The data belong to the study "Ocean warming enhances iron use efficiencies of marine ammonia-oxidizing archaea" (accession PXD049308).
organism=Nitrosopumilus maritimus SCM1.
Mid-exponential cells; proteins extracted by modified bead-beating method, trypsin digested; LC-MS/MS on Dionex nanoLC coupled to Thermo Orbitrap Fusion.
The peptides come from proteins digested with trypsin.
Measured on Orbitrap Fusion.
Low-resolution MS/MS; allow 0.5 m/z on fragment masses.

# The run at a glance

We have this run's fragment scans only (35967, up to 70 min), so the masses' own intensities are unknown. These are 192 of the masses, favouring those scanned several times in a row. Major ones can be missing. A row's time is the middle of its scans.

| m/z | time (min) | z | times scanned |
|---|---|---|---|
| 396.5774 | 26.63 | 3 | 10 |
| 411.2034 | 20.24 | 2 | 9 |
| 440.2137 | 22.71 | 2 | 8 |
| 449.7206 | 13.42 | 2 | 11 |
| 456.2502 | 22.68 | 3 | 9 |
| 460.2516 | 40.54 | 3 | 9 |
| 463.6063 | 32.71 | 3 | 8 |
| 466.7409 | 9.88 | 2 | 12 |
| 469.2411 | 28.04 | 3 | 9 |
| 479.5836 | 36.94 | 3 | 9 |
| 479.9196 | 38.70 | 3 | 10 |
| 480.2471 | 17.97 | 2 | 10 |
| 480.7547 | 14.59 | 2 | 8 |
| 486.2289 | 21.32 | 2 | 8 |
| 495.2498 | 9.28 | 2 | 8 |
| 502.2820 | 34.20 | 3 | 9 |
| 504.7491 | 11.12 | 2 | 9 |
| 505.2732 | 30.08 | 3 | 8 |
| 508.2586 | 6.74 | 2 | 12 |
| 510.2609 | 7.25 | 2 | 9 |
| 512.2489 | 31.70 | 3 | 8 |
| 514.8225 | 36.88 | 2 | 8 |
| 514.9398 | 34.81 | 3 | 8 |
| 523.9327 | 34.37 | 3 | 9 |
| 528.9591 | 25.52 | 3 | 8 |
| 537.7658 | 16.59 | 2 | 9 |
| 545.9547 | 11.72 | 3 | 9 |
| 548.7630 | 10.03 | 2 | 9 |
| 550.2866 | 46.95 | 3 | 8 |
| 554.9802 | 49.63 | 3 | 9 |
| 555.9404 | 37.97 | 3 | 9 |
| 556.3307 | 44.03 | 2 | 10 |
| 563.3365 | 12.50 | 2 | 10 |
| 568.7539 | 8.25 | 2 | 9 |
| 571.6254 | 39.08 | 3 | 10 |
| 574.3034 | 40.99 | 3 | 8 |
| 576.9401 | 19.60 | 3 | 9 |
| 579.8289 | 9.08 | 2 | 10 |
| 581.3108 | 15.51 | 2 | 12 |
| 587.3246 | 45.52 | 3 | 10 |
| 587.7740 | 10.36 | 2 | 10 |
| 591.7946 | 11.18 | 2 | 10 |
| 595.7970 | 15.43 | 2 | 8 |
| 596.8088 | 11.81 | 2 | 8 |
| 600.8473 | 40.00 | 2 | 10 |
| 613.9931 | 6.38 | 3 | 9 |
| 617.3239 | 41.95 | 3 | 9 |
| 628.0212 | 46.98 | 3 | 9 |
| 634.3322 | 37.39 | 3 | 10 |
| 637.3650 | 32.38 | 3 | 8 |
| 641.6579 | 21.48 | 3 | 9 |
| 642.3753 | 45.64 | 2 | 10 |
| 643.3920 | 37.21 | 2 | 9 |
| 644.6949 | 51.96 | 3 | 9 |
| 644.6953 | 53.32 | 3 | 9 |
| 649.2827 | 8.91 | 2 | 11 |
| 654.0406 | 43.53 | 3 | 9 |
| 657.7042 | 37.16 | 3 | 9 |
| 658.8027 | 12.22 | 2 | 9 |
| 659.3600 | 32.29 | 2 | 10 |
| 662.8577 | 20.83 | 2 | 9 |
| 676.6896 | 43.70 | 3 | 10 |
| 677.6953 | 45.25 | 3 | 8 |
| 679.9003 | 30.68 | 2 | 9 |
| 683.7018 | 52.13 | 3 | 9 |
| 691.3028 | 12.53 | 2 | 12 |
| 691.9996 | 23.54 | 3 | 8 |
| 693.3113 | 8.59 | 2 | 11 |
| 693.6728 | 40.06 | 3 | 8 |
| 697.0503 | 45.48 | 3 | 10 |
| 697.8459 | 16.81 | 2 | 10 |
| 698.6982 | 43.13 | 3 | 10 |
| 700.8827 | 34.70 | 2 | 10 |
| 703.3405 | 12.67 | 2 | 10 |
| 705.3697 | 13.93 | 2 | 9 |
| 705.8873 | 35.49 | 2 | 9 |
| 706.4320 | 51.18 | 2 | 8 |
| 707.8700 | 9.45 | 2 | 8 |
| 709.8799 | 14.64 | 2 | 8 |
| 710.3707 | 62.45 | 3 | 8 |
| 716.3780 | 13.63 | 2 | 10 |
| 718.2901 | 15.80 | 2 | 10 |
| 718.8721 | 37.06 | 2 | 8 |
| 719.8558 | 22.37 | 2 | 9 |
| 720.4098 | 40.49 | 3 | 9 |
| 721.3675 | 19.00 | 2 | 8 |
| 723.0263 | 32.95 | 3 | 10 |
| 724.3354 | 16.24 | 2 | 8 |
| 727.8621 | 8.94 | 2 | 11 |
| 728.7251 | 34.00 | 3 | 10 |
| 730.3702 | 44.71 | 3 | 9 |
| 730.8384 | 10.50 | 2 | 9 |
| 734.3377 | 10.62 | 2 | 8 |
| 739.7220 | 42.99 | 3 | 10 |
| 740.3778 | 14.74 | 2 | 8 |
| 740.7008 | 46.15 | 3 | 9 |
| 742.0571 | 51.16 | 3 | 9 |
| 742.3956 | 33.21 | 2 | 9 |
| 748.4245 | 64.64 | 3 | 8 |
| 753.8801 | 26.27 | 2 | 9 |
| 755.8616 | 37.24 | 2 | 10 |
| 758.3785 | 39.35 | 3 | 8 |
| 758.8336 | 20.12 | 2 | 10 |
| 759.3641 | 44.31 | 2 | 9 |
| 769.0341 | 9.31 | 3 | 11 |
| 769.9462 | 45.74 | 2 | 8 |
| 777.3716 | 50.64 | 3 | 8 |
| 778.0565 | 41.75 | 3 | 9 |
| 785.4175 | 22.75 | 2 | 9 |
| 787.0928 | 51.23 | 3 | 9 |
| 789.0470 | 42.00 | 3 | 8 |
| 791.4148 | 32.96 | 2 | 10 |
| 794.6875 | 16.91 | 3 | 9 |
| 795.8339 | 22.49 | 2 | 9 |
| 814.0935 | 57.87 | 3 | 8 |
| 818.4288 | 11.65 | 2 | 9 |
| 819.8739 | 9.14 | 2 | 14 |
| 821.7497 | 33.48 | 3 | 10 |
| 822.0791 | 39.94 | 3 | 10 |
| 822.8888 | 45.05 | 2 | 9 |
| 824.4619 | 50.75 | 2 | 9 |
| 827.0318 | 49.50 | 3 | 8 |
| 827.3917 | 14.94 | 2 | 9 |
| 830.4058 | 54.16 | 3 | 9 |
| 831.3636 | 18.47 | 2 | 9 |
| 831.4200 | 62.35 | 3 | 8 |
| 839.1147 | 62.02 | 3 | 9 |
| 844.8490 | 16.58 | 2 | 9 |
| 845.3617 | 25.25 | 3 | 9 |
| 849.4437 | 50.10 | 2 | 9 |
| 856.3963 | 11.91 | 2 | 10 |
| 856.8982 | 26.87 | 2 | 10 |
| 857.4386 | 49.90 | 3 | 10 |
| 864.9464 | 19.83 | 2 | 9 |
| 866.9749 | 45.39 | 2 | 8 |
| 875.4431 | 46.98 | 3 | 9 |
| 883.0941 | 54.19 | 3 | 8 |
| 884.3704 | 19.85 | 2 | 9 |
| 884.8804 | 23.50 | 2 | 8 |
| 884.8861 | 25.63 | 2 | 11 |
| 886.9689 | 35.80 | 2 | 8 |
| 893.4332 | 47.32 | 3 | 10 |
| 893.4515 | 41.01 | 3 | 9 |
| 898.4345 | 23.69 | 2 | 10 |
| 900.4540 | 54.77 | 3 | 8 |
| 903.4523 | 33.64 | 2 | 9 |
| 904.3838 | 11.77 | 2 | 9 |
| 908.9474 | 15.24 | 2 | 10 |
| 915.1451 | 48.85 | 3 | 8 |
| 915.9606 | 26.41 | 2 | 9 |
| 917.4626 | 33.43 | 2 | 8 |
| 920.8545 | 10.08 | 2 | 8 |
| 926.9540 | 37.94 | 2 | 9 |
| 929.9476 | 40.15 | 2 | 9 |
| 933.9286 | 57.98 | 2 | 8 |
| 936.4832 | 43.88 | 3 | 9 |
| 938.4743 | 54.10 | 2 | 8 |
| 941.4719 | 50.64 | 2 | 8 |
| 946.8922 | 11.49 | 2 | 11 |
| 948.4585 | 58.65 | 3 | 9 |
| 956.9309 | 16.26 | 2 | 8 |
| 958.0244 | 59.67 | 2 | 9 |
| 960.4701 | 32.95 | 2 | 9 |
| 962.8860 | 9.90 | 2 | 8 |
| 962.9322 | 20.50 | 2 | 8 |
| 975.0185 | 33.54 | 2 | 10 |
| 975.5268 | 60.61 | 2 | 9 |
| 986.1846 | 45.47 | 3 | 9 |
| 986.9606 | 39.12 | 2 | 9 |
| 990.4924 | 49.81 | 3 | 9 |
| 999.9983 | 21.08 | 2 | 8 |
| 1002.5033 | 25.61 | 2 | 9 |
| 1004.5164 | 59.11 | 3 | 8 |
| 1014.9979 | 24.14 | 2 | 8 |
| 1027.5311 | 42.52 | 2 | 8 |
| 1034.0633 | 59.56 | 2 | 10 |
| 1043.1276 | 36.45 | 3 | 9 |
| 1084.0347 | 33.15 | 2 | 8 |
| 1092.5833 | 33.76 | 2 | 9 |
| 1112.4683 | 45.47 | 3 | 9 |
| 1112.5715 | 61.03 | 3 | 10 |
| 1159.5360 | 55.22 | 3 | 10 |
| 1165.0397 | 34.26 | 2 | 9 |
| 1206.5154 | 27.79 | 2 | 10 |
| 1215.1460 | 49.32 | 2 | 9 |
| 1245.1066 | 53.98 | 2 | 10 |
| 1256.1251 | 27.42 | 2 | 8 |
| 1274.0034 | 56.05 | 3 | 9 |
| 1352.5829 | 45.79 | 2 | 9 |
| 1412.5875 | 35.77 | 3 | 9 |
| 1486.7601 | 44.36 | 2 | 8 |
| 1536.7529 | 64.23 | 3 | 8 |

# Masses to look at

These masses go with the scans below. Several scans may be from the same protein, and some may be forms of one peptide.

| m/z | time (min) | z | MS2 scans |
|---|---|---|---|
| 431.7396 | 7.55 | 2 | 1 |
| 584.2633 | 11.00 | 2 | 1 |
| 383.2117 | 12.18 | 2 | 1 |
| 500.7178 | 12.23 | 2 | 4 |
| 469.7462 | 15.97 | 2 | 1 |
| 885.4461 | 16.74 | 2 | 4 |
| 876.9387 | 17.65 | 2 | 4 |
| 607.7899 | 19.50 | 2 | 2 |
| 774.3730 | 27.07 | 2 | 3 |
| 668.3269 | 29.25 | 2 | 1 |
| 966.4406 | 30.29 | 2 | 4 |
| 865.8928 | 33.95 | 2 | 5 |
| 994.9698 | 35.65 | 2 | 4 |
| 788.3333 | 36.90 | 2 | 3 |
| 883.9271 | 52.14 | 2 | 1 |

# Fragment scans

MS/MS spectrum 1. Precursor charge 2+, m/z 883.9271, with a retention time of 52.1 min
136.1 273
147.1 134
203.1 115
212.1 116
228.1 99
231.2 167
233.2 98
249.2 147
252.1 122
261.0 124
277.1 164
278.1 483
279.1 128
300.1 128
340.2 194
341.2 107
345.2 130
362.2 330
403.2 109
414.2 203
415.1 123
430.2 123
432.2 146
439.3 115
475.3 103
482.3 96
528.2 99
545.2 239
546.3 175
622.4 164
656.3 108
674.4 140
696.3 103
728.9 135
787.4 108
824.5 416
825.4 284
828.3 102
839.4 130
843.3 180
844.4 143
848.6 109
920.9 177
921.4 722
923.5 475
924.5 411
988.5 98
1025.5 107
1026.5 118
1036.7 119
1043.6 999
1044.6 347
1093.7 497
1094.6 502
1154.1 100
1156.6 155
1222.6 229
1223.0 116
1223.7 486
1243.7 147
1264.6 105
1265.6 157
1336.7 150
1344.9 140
Best candidate: DDSNLEGIVSDFISQK, confident, 99%
Source protein: acetate--CoA ligase (Nmar_0866, A9A1C7)
Peak labels: 147.1 is y1 | 362.2 is y3 | 475.3 is y4 | 622.4 is y5 | 824.5 is y7 | 923.5 is y8 | 1036.7 is y9 | 1093.7 is y10 | 1222.6 is y11 | 231.2 is b2 | 432.2 is b4 | 545.2 is b5 | 674.4 is b6 | 345.2 is y3-NH3 | 300.1 is b3-H2O | 414.2 is b4-H2O | 528.2 is b5-NH3 | 656.3 is b6-H2O | 203.1 is a2 | 1264.6 is a12 | 825.4 is y7 13C

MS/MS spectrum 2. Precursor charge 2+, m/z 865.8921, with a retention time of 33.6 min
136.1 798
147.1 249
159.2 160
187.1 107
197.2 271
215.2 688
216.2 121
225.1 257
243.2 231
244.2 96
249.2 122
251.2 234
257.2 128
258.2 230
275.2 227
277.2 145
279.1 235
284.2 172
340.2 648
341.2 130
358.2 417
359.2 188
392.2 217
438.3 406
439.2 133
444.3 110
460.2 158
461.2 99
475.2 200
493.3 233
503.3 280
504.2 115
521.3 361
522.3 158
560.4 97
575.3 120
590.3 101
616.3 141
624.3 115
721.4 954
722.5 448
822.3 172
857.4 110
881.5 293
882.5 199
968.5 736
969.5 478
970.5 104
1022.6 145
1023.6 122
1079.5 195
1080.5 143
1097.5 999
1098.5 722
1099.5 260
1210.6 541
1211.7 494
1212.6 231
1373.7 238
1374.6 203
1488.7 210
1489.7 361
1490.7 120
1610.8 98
Best candidate: EIDYLESC[Carbamidomethyl]PWYQK, confident, 99%
Source protein: Hemerythrin-like domain-containing protein (Nmar_1353, A9A2L0)
Peak labels: 147.1 is y1 | 275.2 is y2 | 438.3 is y3 | 624.3 is y4 | 721.4 is y5 | 881.5 is y6 | 968.5 is y7 | 1097.5 is y8 | 1210.6 is y9 | 1373.7 is y10 | 1488.7 is y11 | 243.2 is b2 | 358.2 is b3 | 521.3 is b4 | 257.2 is y2-H2O | 258.2 is y2-NH3 | 225.1 is b2-H2O | 340.2 is b3-H2O | 503.3 is b4-H2O | 616.3 is b5-H2O | 215.2 is a2 | 493.3 is a4 | 1079.5 is y8-H2O or a9 | 136.1 is Imm-Y | 159.2 is Imm-W | 439.2 is y3 13C | 504.2 is b4-H2O 13C | 522.3 is b4 13C | 722.5 is y5 13C | 882.5 is y6 13C | 969.5 is y7 13C | 1098.5 is y8 13C | 1211.7 is y9 13C | 1374.6 is y10 13C

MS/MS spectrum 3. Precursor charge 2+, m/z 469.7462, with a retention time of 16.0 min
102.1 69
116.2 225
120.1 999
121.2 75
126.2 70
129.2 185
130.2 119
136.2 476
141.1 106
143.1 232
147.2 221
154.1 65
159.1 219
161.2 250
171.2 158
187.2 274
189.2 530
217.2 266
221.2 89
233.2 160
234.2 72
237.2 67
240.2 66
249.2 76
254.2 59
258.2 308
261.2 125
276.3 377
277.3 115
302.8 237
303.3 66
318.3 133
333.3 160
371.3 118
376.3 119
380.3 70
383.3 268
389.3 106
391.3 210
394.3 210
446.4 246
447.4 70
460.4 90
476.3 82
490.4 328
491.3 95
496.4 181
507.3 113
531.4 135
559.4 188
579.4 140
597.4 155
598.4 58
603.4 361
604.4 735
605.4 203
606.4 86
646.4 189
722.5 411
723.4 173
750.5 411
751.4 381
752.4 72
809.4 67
Best candidate: SEYLLGEK, probable, 95%
Source protein: Uncharacterized protein (Nmar_1550, A9A5W8)
Peak labels: 147.2 is y1 | 276.3 is y2 | 333.3 is y3 | 446.4 is y4 | 559.4 is y5 | 722.5 is y6 | 217.2 is b2 | 380.3 is b3 | 129.2 is y1-H2O | 258.2 is y2-H2O | 189.2 is a2 | 136.2 is Imm-Y | 447.4 is y4 13C | 723.4 is y6 13C

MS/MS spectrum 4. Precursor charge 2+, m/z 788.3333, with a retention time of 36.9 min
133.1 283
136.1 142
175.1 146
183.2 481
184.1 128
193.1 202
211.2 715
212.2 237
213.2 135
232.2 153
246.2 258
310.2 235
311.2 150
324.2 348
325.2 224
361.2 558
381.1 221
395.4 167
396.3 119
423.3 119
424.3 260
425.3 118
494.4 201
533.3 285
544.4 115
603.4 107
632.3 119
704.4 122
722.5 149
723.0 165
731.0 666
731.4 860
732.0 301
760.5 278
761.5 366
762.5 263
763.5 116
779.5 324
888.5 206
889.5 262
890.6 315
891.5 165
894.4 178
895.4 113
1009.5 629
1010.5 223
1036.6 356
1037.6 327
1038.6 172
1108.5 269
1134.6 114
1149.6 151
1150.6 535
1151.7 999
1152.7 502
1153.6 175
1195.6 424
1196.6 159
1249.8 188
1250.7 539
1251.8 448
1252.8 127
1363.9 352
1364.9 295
Best candidate: GYC[Carbamidomethyl]SVDDFVGDWR, confident, 99%
Source protein: Uncharacterized protein (Nmar_1550, A9A5W8)
Peak labels: 175.1 is y1 | 361.2 is y2 | 533.3 is y4 | 632.3 is y5 | 894.4 is y7 | 1009.5 is y8 | 1108.5 is y9 | 1195.6 is y10 | 381.1 is b3 | 193.1 is a2 | 136.1 is Imm-Y | 895.4 is y7 13C | 1010.5 is y8 13C | 1196.6 is y10 13C

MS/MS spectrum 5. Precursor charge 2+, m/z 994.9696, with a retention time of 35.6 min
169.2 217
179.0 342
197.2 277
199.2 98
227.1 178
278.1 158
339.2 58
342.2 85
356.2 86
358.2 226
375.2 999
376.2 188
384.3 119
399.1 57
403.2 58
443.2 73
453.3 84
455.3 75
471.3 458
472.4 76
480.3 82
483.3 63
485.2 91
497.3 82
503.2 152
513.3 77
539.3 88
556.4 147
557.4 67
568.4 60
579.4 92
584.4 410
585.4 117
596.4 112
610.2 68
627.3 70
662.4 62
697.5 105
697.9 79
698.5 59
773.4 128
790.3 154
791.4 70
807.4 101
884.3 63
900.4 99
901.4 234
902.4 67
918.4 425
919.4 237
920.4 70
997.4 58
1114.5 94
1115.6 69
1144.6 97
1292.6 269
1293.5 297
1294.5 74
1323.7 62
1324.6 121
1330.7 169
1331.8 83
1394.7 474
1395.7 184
Best candidate: IIEDILPGDENNYQPVC[Carbamidomethyl], confident, 99%
Source protein: Uncharacterized protein (Nmar_1550, A9A5W8)
Peak labels: 179.0 is y1 | 278.1 is y2 | 375.2 is y3 | 503.2 is y4 | 1292.6 is y11 | 227.1 is b2 | 356.2 is b3 | 471.3 is b4 | 584.4 is b5 | 697.5 is b6 | 1323.7 is b12 | 485.2 is y4-H2O | 339.2 is b3-NH3 | 453.3 is b4-H2O | 199.2 is a2 | 443.2 is a4 | 556.4 is a5 | 376.2 is y3 13C | 472.4 is b4 13C | 585.4 is b5 13C

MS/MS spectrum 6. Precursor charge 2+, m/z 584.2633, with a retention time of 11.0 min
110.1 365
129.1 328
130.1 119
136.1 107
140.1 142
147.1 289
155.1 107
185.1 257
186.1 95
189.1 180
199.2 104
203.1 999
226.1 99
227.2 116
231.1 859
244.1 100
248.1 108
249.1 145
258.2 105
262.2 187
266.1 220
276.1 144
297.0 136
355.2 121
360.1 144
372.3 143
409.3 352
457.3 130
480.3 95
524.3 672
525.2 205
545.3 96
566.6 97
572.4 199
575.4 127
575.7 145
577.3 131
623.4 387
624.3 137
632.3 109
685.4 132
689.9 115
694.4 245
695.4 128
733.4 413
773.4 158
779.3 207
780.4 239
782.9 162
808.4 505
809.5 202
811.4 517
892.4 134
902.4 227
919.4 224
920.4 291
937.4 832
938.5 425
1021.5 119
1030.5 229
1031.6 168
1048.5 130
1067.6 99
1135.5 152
Best candidate: TEENAVDFDK, confident, 99%
Source protein: Uncharacterized protein (Nmar_0611, A9A378)
Peak labels: 147.1 is y1 | 262.2 is y2 | 409.3 is y3 | 524.3 is y4 | 623.4 is y5 | 694.4 is y6 | 808.4 is y7 | 937.4 is y8 | 231.1 is b2 | 360.1 is b3 | 545.3 is b5 | 1021.5 is b9 | 129.1 is y1-H2O | 244.1 is y2-H2O | 919.4 is y8-H2O | 920.4 is y8-NH3 | 1048.5 is y9-H2O | 203.1 is a2 | 575.4 is p-H2O++ | 525.2 is y4 13C | 624.3 is y5 13C | 695.4 is y6 13C | 809.5 is y7 13C | 938.5 is y8 13C

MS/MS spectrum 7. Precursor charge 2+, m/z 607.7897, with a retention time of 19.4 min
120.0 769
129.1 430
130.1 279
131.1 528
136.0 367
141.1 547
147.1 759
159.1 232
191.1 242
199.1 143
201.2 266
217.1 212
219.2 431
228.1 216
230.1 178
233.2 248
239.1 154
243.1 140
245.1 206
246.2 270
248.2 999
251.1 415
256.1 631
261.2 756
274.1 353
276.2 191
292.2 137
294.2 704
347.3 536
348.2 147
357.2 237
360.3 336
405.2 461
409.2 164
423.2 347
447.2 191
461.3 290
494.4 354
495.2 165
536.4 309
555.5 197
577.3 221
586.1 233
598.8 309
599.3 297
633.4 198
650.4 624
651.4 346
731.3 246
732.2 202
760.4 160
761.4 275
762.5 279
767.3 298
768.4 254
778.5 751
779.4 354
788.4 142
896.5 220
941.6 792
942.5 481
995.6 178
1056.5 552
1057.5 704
Best candidate: GTDYQNLEFK, confident, 99%
Source protein: Uncharacterized protein (Nmar_1550, A9A5W8)
Peak labels: 147.1 is y1 | 294.2 is y2 | 423.2 is y3 | 536.4 is y4 | 650.4 is y5 | 778.5 is y6 | 941.6 is y7 | 1056.5 is y8 | 159.1 is b2 | 274.1 is b3 | 129.1 is y1-H2O | 276.2 is y2-H2O | 761.4 is y6-NH3 | 141.1 is b2-H2O | 256.1 is b3-H2O | 131.1 is a2 | 246.2 is a3 | 409.2 is a4 | 598.8 is p-H2O++ | 120.0 is Imm-F | 136.0 is Imm-Y | 651.4 is y5 13C | 779.4 is y6 13C | 942.5 is y7 13C

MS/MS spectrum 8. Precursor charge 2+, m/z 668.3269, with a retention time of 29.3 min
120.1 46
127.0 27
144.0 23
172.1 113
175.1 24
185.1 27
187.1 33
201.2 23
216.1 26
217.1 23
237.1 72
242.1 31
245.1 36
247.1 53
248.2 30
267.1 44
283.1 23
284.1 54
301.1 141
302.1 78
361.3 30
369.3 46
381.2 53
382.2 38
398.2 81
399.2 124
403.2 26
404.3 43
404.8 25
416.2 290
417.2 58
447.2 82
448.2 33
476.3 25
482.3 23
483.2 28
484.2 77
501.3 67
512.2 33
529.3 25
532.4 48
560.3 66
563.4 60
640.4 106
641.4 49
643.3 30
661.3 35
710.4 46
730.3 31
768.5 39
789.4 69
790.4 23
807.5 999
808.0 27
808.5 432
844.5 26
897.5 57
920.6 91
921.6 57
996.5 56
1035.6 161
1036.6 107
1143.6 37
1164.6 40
Best candidate: NGEDIPFSDLTK, confident, 99%
Source protein: Hemerythrin-like domain-containing protein (Nmar_1353, A9A2L0)
Peak labels: 248.2 is y2 | 361.3 is y3 | 476.3 is y4 | 563.4 is y5 | 710.4 is y6 | 807.5 is y7 | 404.3 is y7++ | 920.6 is y8 | 1035.6 is y9 | 1164.6 is y10 | 172.1 is b2 | 301.1 is b3 | 416.2 is b4 | 529.3 is b5 | 789.4 is y7-H2O | 283.1 is b3-H2O | 284.1 is b3-NH3 | 398.2 is b4-H2O | 399.2 is b4-NH3 | 512.2 is b5-NH3 | 144.0 is a2 | 501.3 is a5 | 120.1 is Imm-F | 417.2 is b4 13C | 921.6 is y8 13C | 1036.6 is y9 13C

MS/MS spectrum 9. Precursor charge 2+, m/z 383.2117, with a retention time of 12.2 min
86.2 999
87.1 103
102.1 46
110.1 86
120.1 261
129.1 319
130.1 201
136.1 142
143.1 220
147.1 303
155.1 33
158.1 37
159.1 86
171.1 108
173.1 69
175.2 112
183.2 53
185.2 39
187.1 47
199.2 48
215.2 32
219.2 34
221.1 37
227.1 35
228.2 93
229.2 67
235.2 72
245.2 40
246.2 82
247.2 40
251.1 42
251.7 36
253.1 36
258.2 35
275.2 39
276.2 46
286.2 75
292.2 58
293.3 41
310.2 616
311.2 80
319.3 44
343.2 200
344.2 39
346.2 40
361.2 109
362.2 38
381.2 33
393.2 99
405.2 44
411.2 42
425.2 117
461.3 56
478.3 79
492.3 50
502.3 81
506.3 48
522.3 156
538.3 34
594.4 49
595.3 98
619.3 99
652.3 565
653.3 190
Best candidate: IGGLDYK, confident, 99%
Source protein: Uncharacterized protein (Nmar_1550, A9A5W8)
Peak labels: 147.1 is y1 | 310.2 is y2 | 425.2 is y3 | 538.3 is y4 | 595.3 is y5 | 652.3 is y6 | 171.1 is b2 | 228.2 is b3 | 619.3 is b6 | 129.1 is y1-H2O | 292.2 is y2-H2O | 143.1 is a2 | 136.1 is Imm-Y | 653.3 is y6 13C

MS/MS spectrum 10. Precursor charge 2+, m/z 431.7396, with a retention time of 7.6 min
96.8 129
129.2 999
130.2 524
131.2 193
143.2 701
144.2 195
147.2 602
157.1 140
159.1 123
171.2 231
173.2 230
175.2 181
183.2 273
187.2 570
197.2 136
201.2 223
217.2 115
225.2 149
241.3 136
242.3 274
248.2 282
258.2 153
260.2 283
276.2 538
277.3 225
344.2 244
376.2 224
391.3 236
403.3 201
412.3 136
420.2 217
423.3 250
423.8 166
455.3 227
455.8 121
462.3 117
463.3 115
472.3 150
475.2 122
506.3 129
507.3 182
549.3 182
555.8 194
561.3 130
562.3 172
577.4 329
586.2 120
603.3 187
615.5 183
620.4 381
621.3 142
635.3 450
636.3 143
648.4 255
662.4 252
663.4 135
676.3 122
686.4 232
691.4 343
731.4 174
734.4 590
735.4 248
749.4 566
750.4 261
Best candidate: KVEDMIK, confident, 99%
Source protein: Hemerythrin-like domain-containing protein (Nmar_1353, A9A2L0)
Peak labels: 147.2 is y1 | 260.2 is y2 | 391.3 is y3 | 506.3 is y4 | 635.3 is y5 | 734.4 is y6 | 472.3 is b4 | 603.3 is b5 | 129.2 is y1-H2O | 455.3 is b4-NH3 | 636.3 is y5 13C | 735.4 is y6 13C

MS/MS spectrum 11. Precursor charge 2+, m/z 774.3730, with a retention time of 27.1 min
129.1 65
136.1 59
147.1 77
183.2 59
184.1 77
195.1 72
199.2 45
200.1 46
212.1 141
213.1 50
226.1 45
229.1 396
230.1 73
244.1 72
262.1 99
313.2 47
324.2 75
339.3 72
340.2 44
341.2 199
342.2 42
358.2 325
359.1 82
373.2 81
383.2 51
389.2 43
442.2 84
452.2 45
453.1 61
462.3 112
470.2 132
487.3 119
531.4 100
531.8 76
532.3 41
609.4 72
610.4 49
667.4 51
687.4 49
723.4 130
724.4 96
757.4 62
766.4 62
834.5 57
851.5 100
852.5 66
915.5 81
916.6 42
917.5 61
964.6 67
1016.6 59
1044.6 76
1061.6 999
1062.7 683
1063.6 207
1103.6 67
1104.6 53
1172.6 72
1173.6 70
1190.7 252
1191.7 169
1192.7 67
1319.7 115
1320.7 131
Best candidate: NNEEPLQNFSLDK, confident, 99%
Source protein: acetate--CoA ligase (Nmar_0866, A9A1C7)
Peak labels: 147.1 is y1 | 262.1 is y2 | 462.3 is y4 | 609.4 is y5 | 723.4 is y6 | 851.5 is y7 | 964.6 is y8 | 1061.6 is y9 | 531.4 is y9++ | 1190.7 is y10 | 1319.7 is y11 | 229.1 is b2 | 358.2 is b3 | 487.3 is b4 | 129.1 is y1-H2O | 244.1 is y2-H2O | 834.5 is y7-NH3 | 1044.6 is y9-NH3 | 1172.6 is y10-H2O | 212.1 is b2-NH3 | 341.2 is b3-NH3 | 470.2 is b4-NH3 | 359.1 is b3 13C | 852.5 is y7 13C | 1062.7 is y9 13C | 1191.7 is y10 13C

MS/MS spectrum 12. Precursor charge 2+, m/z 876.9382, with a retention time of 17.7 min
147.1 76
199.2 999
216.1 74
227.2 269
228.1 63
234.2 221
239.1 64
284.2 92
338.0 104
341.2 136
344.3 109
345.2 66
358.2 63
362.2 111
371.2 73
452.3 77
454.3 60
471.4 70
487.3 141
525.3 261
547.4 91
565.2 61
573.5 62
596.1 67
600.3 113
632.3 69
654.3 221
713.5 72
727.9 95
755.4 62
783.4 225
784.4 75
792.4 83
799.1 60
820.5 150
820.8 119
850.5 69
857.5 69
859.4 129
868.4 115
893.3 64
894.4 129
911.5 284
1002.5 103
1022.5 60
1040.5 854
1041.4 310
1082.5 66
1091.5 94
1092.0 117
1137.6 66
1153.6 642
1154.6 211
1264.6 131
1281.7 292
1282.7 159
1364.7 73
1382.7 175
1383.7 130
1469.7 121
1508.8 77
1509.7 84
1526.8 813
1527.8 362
Best candidate: IIGSTQLEQEEYQSK, confident, 99%
Source protein: Uncharacterized protein (Nmar_0611, A9A378)
Peak labels: 147.1 is y1 | 234.2 is y2 | 362.2 is y3 | 525.3 is y4 | 654.3 is y5 | 783.4 is y6 | 911.5 is y7 | 1040.5 is y8 | 1153.6 is y9 | 1281.7 is y10 | 1382.7 is y11 | 1469.7 is y12 | 1526.8 is y13 | 820.5 is y14++ | 227.2 is b2 | 284.2 is b3 | 371.2 is b4 | 600.3 is b6 | 713.5 is b7 | 216.1 is y2-H2O | 344.3 is y3-H2O | 893.3 is y7-H2O | 894.4 is y7-NH3 | 1022.5 is y8-H2O | 1264.6 is y10-NH3 | 632.3 is y10-H2O++ | 1364.7 is y11-H2O | 1508.8 is y13-H2O | 1509.7 is y13-NH3 | 454.3 is b5-H2O | 1082.5 is b10-NH3 | 199.2 is a2 | 784.4 is y6 13C | 1041.4 is y8 13C | 1154.6 is y9 13C | 1282.7 is y10 13C | 1383.7 is y11 13C | 1527.8 is y13 13C

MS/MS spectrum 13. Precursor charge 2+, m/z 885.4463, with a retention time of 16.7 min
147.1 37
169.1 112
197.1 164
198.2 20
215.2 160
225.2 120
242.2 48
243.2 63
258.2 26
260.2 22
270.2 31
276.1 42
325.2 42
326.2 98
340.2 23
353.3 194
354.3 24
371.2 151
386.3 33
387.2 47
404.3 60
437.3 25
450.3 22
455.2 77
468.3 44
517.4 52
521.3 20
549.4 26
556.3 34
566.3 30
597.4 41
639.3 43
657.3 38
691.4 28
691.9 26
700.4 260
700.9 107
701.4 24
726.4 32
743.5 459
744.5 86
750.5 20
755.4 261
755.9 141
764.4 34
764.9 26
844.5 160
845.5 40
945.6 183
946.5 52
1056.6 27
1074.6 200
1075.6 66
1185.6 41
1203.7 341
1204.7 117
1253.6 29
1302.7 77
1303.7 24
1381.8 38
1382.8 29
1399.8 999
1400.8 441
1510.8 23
Best candidate: EIQPVEETTPEIQEK, confident, 99%
Source protein: Uncharacterized protein (Nmar_1550, A9A5W8)
Peak labels: 147.1 is y1 | 276.1 is y2 | 404.3 is y3 | 517.4 is y4 | 743.5 is y6 | 844.5 is y7 | 945.6 is y8 | 1074.6 is y9 | 1203.7 is y10 | 1302.7 is y11 | 1399.8 is y12 | 700.4 is y12++ | 764.4 is y13++ | 243.2 is b2 | 371.2 is b3 | 468.3 is b4 | 1253.6 is b11 | 258.2 is y2-H2O | 386.3 is y3-H2O | 387.2 is y3-NH3 | 726.4 is y6-NH3 | 1056.6 is y9-H2O | 1185.6 is y10-H2O | 1381.8 is y12-H2O | 691.4 is y12-H2O++ | 1510.8 is y13-NH3 | 755.4 is y13-H2O++ | 225.2 is b2-H2O | 353.3 is b3-H2O | 450.3 is b4-H2O | 549.4 is b5-H2O | 215.2 is a2 | 744.5 is y6 13C | 845.5 is y7 13C | 946.5 is y8 13C | 1075.6 is y9 13C | 1204.7 is y10 13C | 1303.7 is y11 13C | 1400.8 is y12 13C

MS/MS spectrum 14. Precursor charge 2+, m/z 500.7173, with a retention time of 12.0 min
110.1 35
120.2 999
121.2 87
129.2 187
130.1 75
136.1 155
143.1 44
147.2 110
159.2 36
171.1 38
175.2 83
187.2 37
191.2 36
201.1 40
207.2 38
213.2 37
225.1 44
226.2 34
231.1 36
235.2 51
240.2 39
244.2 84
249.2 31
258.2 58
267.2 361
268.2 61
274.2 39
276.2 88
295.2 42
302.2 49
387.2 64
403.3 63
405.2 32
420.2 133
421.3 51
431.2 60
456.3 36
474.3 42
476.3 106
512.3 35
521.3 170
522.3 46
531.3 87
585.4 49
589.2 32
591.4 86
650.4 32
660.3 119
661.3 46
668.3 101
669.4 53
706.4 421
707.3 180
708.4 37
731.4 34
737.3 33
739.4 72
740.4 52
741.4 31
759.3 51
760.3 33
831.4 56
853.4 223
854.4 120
Best candidate: FFDDAEEK, confident, 99%
Source protein: Hemerythrin-like domain-containing protein (Nmar_1353, A9A2L0)
Peak labels: 147.2 is y1 | 276.2 is y2 | 405.2 is y3 | 476.3 is y4 | 591.4 is y5 | 706.4 is y6 | 853.4 is y7 | 295.2 is b2 | 854.4 is b7 | 129.2 is y1-H2O | 258.2 is y2-H2O | 387.2 is y3-H2O | 267.2 is a2

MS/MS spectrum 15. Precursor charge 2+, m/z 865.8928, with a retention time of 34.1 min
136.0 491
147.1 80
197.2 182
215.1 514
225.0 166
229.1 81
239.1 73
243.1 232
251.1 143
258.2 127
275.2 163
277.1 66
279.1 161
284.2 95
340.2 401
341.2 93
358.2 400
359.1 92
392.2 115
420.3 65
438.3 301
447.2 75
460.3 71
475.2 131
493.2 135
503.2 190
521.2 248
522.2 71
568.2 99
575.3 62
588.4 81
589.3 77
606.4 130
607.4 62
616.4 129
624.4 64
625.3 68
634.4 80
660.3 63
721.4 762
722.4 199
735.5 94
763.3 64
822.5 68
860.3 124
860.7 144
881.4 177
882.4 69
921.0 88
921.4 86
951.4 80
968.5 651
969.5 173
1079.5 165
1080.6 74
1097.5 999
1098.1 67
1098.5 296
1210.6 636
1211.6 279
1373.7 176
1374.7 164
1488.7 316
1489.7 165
The same precursor as scan 2. The peaks in common include scan 2's y4, y5, y6, y7, y8, y9, y10 and y11.
Best candidate: EIDYLESC[Carbamidomethyl]PWYQK, confident, 99%
Source protein: Hemerythrin-like domain-containing protein (Nmar_1353, A9A2L0)
Peak labels: 147.1 is y1 | 275.2 is y2 | 438.3 is y3 | 624.4 is y4 | 721.4 is y5 | 881.4 is y6 | 968.5 is y7 | 1097.5 is y8 | 1210.6 is y9 | 1373.7 is y10 | 1488.7 is y11 | 243.1 is b2 | 358.2 is b3 | 521.2 is b4 | 634.4 is b5 | 763.3 is b6 | 258.2 is y2-NH3 | 420.3 is y3-H2O | 951.4 is y7-NH3 | 225.0 is b2-H2O | 340.2 is b3-H2O | 503.2 is b4-H2O | 616.4 is b5-H2O | 215.1 is a2 | 493.2 is a4 | 822.5 is a7 | 606.4 is a5 or y4-H2O | 1079.5 is y8-H2O or a9 | 136.0 is Imm-Y | 359.1 is b3 13C | 522.2 is b4 13C | 722.4 is y5 13C | 882.4 is y6 13C | 969.5 is y7 13C | 1211.6 is y9 13C | 1374.7 is y10 13C | 1489.7 is y11 13C

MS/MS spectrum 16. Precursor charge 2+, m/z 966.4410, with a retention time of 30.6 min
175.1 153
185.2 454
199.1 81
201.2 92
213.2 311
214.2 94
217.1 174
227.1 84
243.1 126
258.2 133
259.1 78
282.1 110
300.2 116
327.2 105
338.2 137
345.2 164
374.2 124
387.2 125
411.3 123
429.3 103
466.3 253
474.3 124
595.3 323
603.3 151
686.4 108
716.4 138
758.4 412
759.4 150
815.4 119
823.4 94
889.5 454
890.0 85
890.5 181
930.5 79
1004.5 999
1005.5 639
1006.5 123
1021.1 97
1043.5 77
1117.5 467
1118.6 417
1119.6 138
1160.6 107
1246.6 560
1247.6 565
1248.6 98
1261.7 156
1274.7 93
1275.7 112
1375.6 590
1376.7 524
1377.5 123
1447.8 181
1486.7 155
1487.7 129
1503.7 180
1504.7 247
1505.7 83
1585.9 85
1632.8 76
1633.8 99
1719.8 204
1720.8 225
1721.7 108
Best candidate: VLSEQEEIDMYEQYR, confident, 99%
Source protein: Hemerythrin-like domain-containing protein (Nmar_1353, A9A2L0)
Peak labels: 175.1 is y1 | 338.2 is y2 | 466.3 is y3 | 595.3 is y4 | 758.4 is y5 | 889.5 is y6 | 1004.5 is y7 | 1117.5 is y8 | 1246.6 is y9 | 1375.6 is y10 | 1503.7 is y11 | 1632.8 is y12 | 1719.8 is y13 | 213.2 is b2 | 300.2 is b3 | 429.3 is b4 | 686.4 is b6 | 815.4 is b7 | 1043.5 is b9 | 1486.7 is y11-NH3 | 282.1 is b3-H2O | 411.3 is b4-H2O | 185.2 is a2 | 759.4 is y5 13C | 1005.5 is y7 13C | 1118.6 is y8 13C | 1376.7 is y10 13C | 1487.7 is y11-NH3 13C | 1720.8 is y13 13C

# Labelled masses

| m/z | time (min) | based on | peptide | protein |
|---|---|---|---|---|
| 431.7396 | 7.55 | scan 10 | KVEDMIK | Hemerythrin-like domain-containing protein (A9A2L0) |
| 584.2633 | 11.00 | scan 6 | TEENAVDFDK | Uncharacterized protein (A9A378) |
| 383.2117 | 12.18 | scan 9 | IGGLDYK | Uncharacterized protein (A9A5W8) |
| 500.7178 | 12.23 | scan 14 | FFDDAEEK | Hemerythrin-like domain-containing protein (A9A2L0) |
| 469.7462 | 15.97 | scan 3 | SEYLLGEK | Uncharacterized protein (A9A5W8) |
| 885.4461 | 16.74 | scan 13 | EIQPVEETTPEIQEK | Uncharacterized protein (A9A5W8) |
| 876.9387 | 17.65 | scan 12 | IIGSTQLEQEEYQSK | Uncharacterized protein (A9A378) |
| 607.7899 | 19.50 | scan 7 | GTDYQNLEFK | Uncharacterized protein (A9A5W8) |
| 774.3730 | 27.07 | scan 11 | NNEEPLQNFSLDK | acetate--CoA ligase (A9A1C7) |
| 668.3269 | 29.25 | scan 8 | NGEDIPFSDLTK | Hemerythrin-like domain-containing protein (A9A2L0) |
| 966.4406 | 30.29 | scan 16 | VLSEQEEIDMYEQYR | Hemerythrin-like domain-containing protein (A9A2L0) |
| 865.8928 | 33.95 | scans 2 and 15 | EIDYLESC[Carbamidomethyl]PWYQK | Hemerythrin-like domain-containing protein (A9A2L0) |
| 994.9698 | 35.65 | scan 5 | IIEDILPGDENNYQPVC[Carbamidomethyl] | Uncharacterized protein (A9A5W8) |
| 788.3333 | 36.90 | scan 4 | GYC[Carbamidomethyl]SVDDFVGDWR | Uncharacterized protein (A9A5W8) |
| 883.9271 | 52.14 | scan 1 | DDSNLEGIVSDFISQK | acetate--CoA ligase (A9A1C7) |

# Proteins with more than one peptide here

- Scans 1 and 11: 2 peptides of acetate--CoA ligase (Nmar_0866, A9A1C7). These scans cover residues 369-381 and 569-584 of its 641 residues.
- Scans 2, 8, 10, 14, 15 and 16: 5 peptides of Hemerythrin-like domain-containing protein (Nmar_1353, A9A2L0). These scans cover residues 30-41, 131-153 and 161-180 of its 180 residues.
- Scans 3, 4, 5, 7, 9 and 13: 6 peptides of Uncharacterized protein (Nmar_1550, A9A5W8). These scans cover residues 44-58, 89-96, 101-107, 152-164 and 169-195 of its 195 residues.
- Scans 6 and 12: 2 peptides of Uncharacterized protein (Nmar_0611, A9A378). These scans cover residues 98-122 of its 167 residues.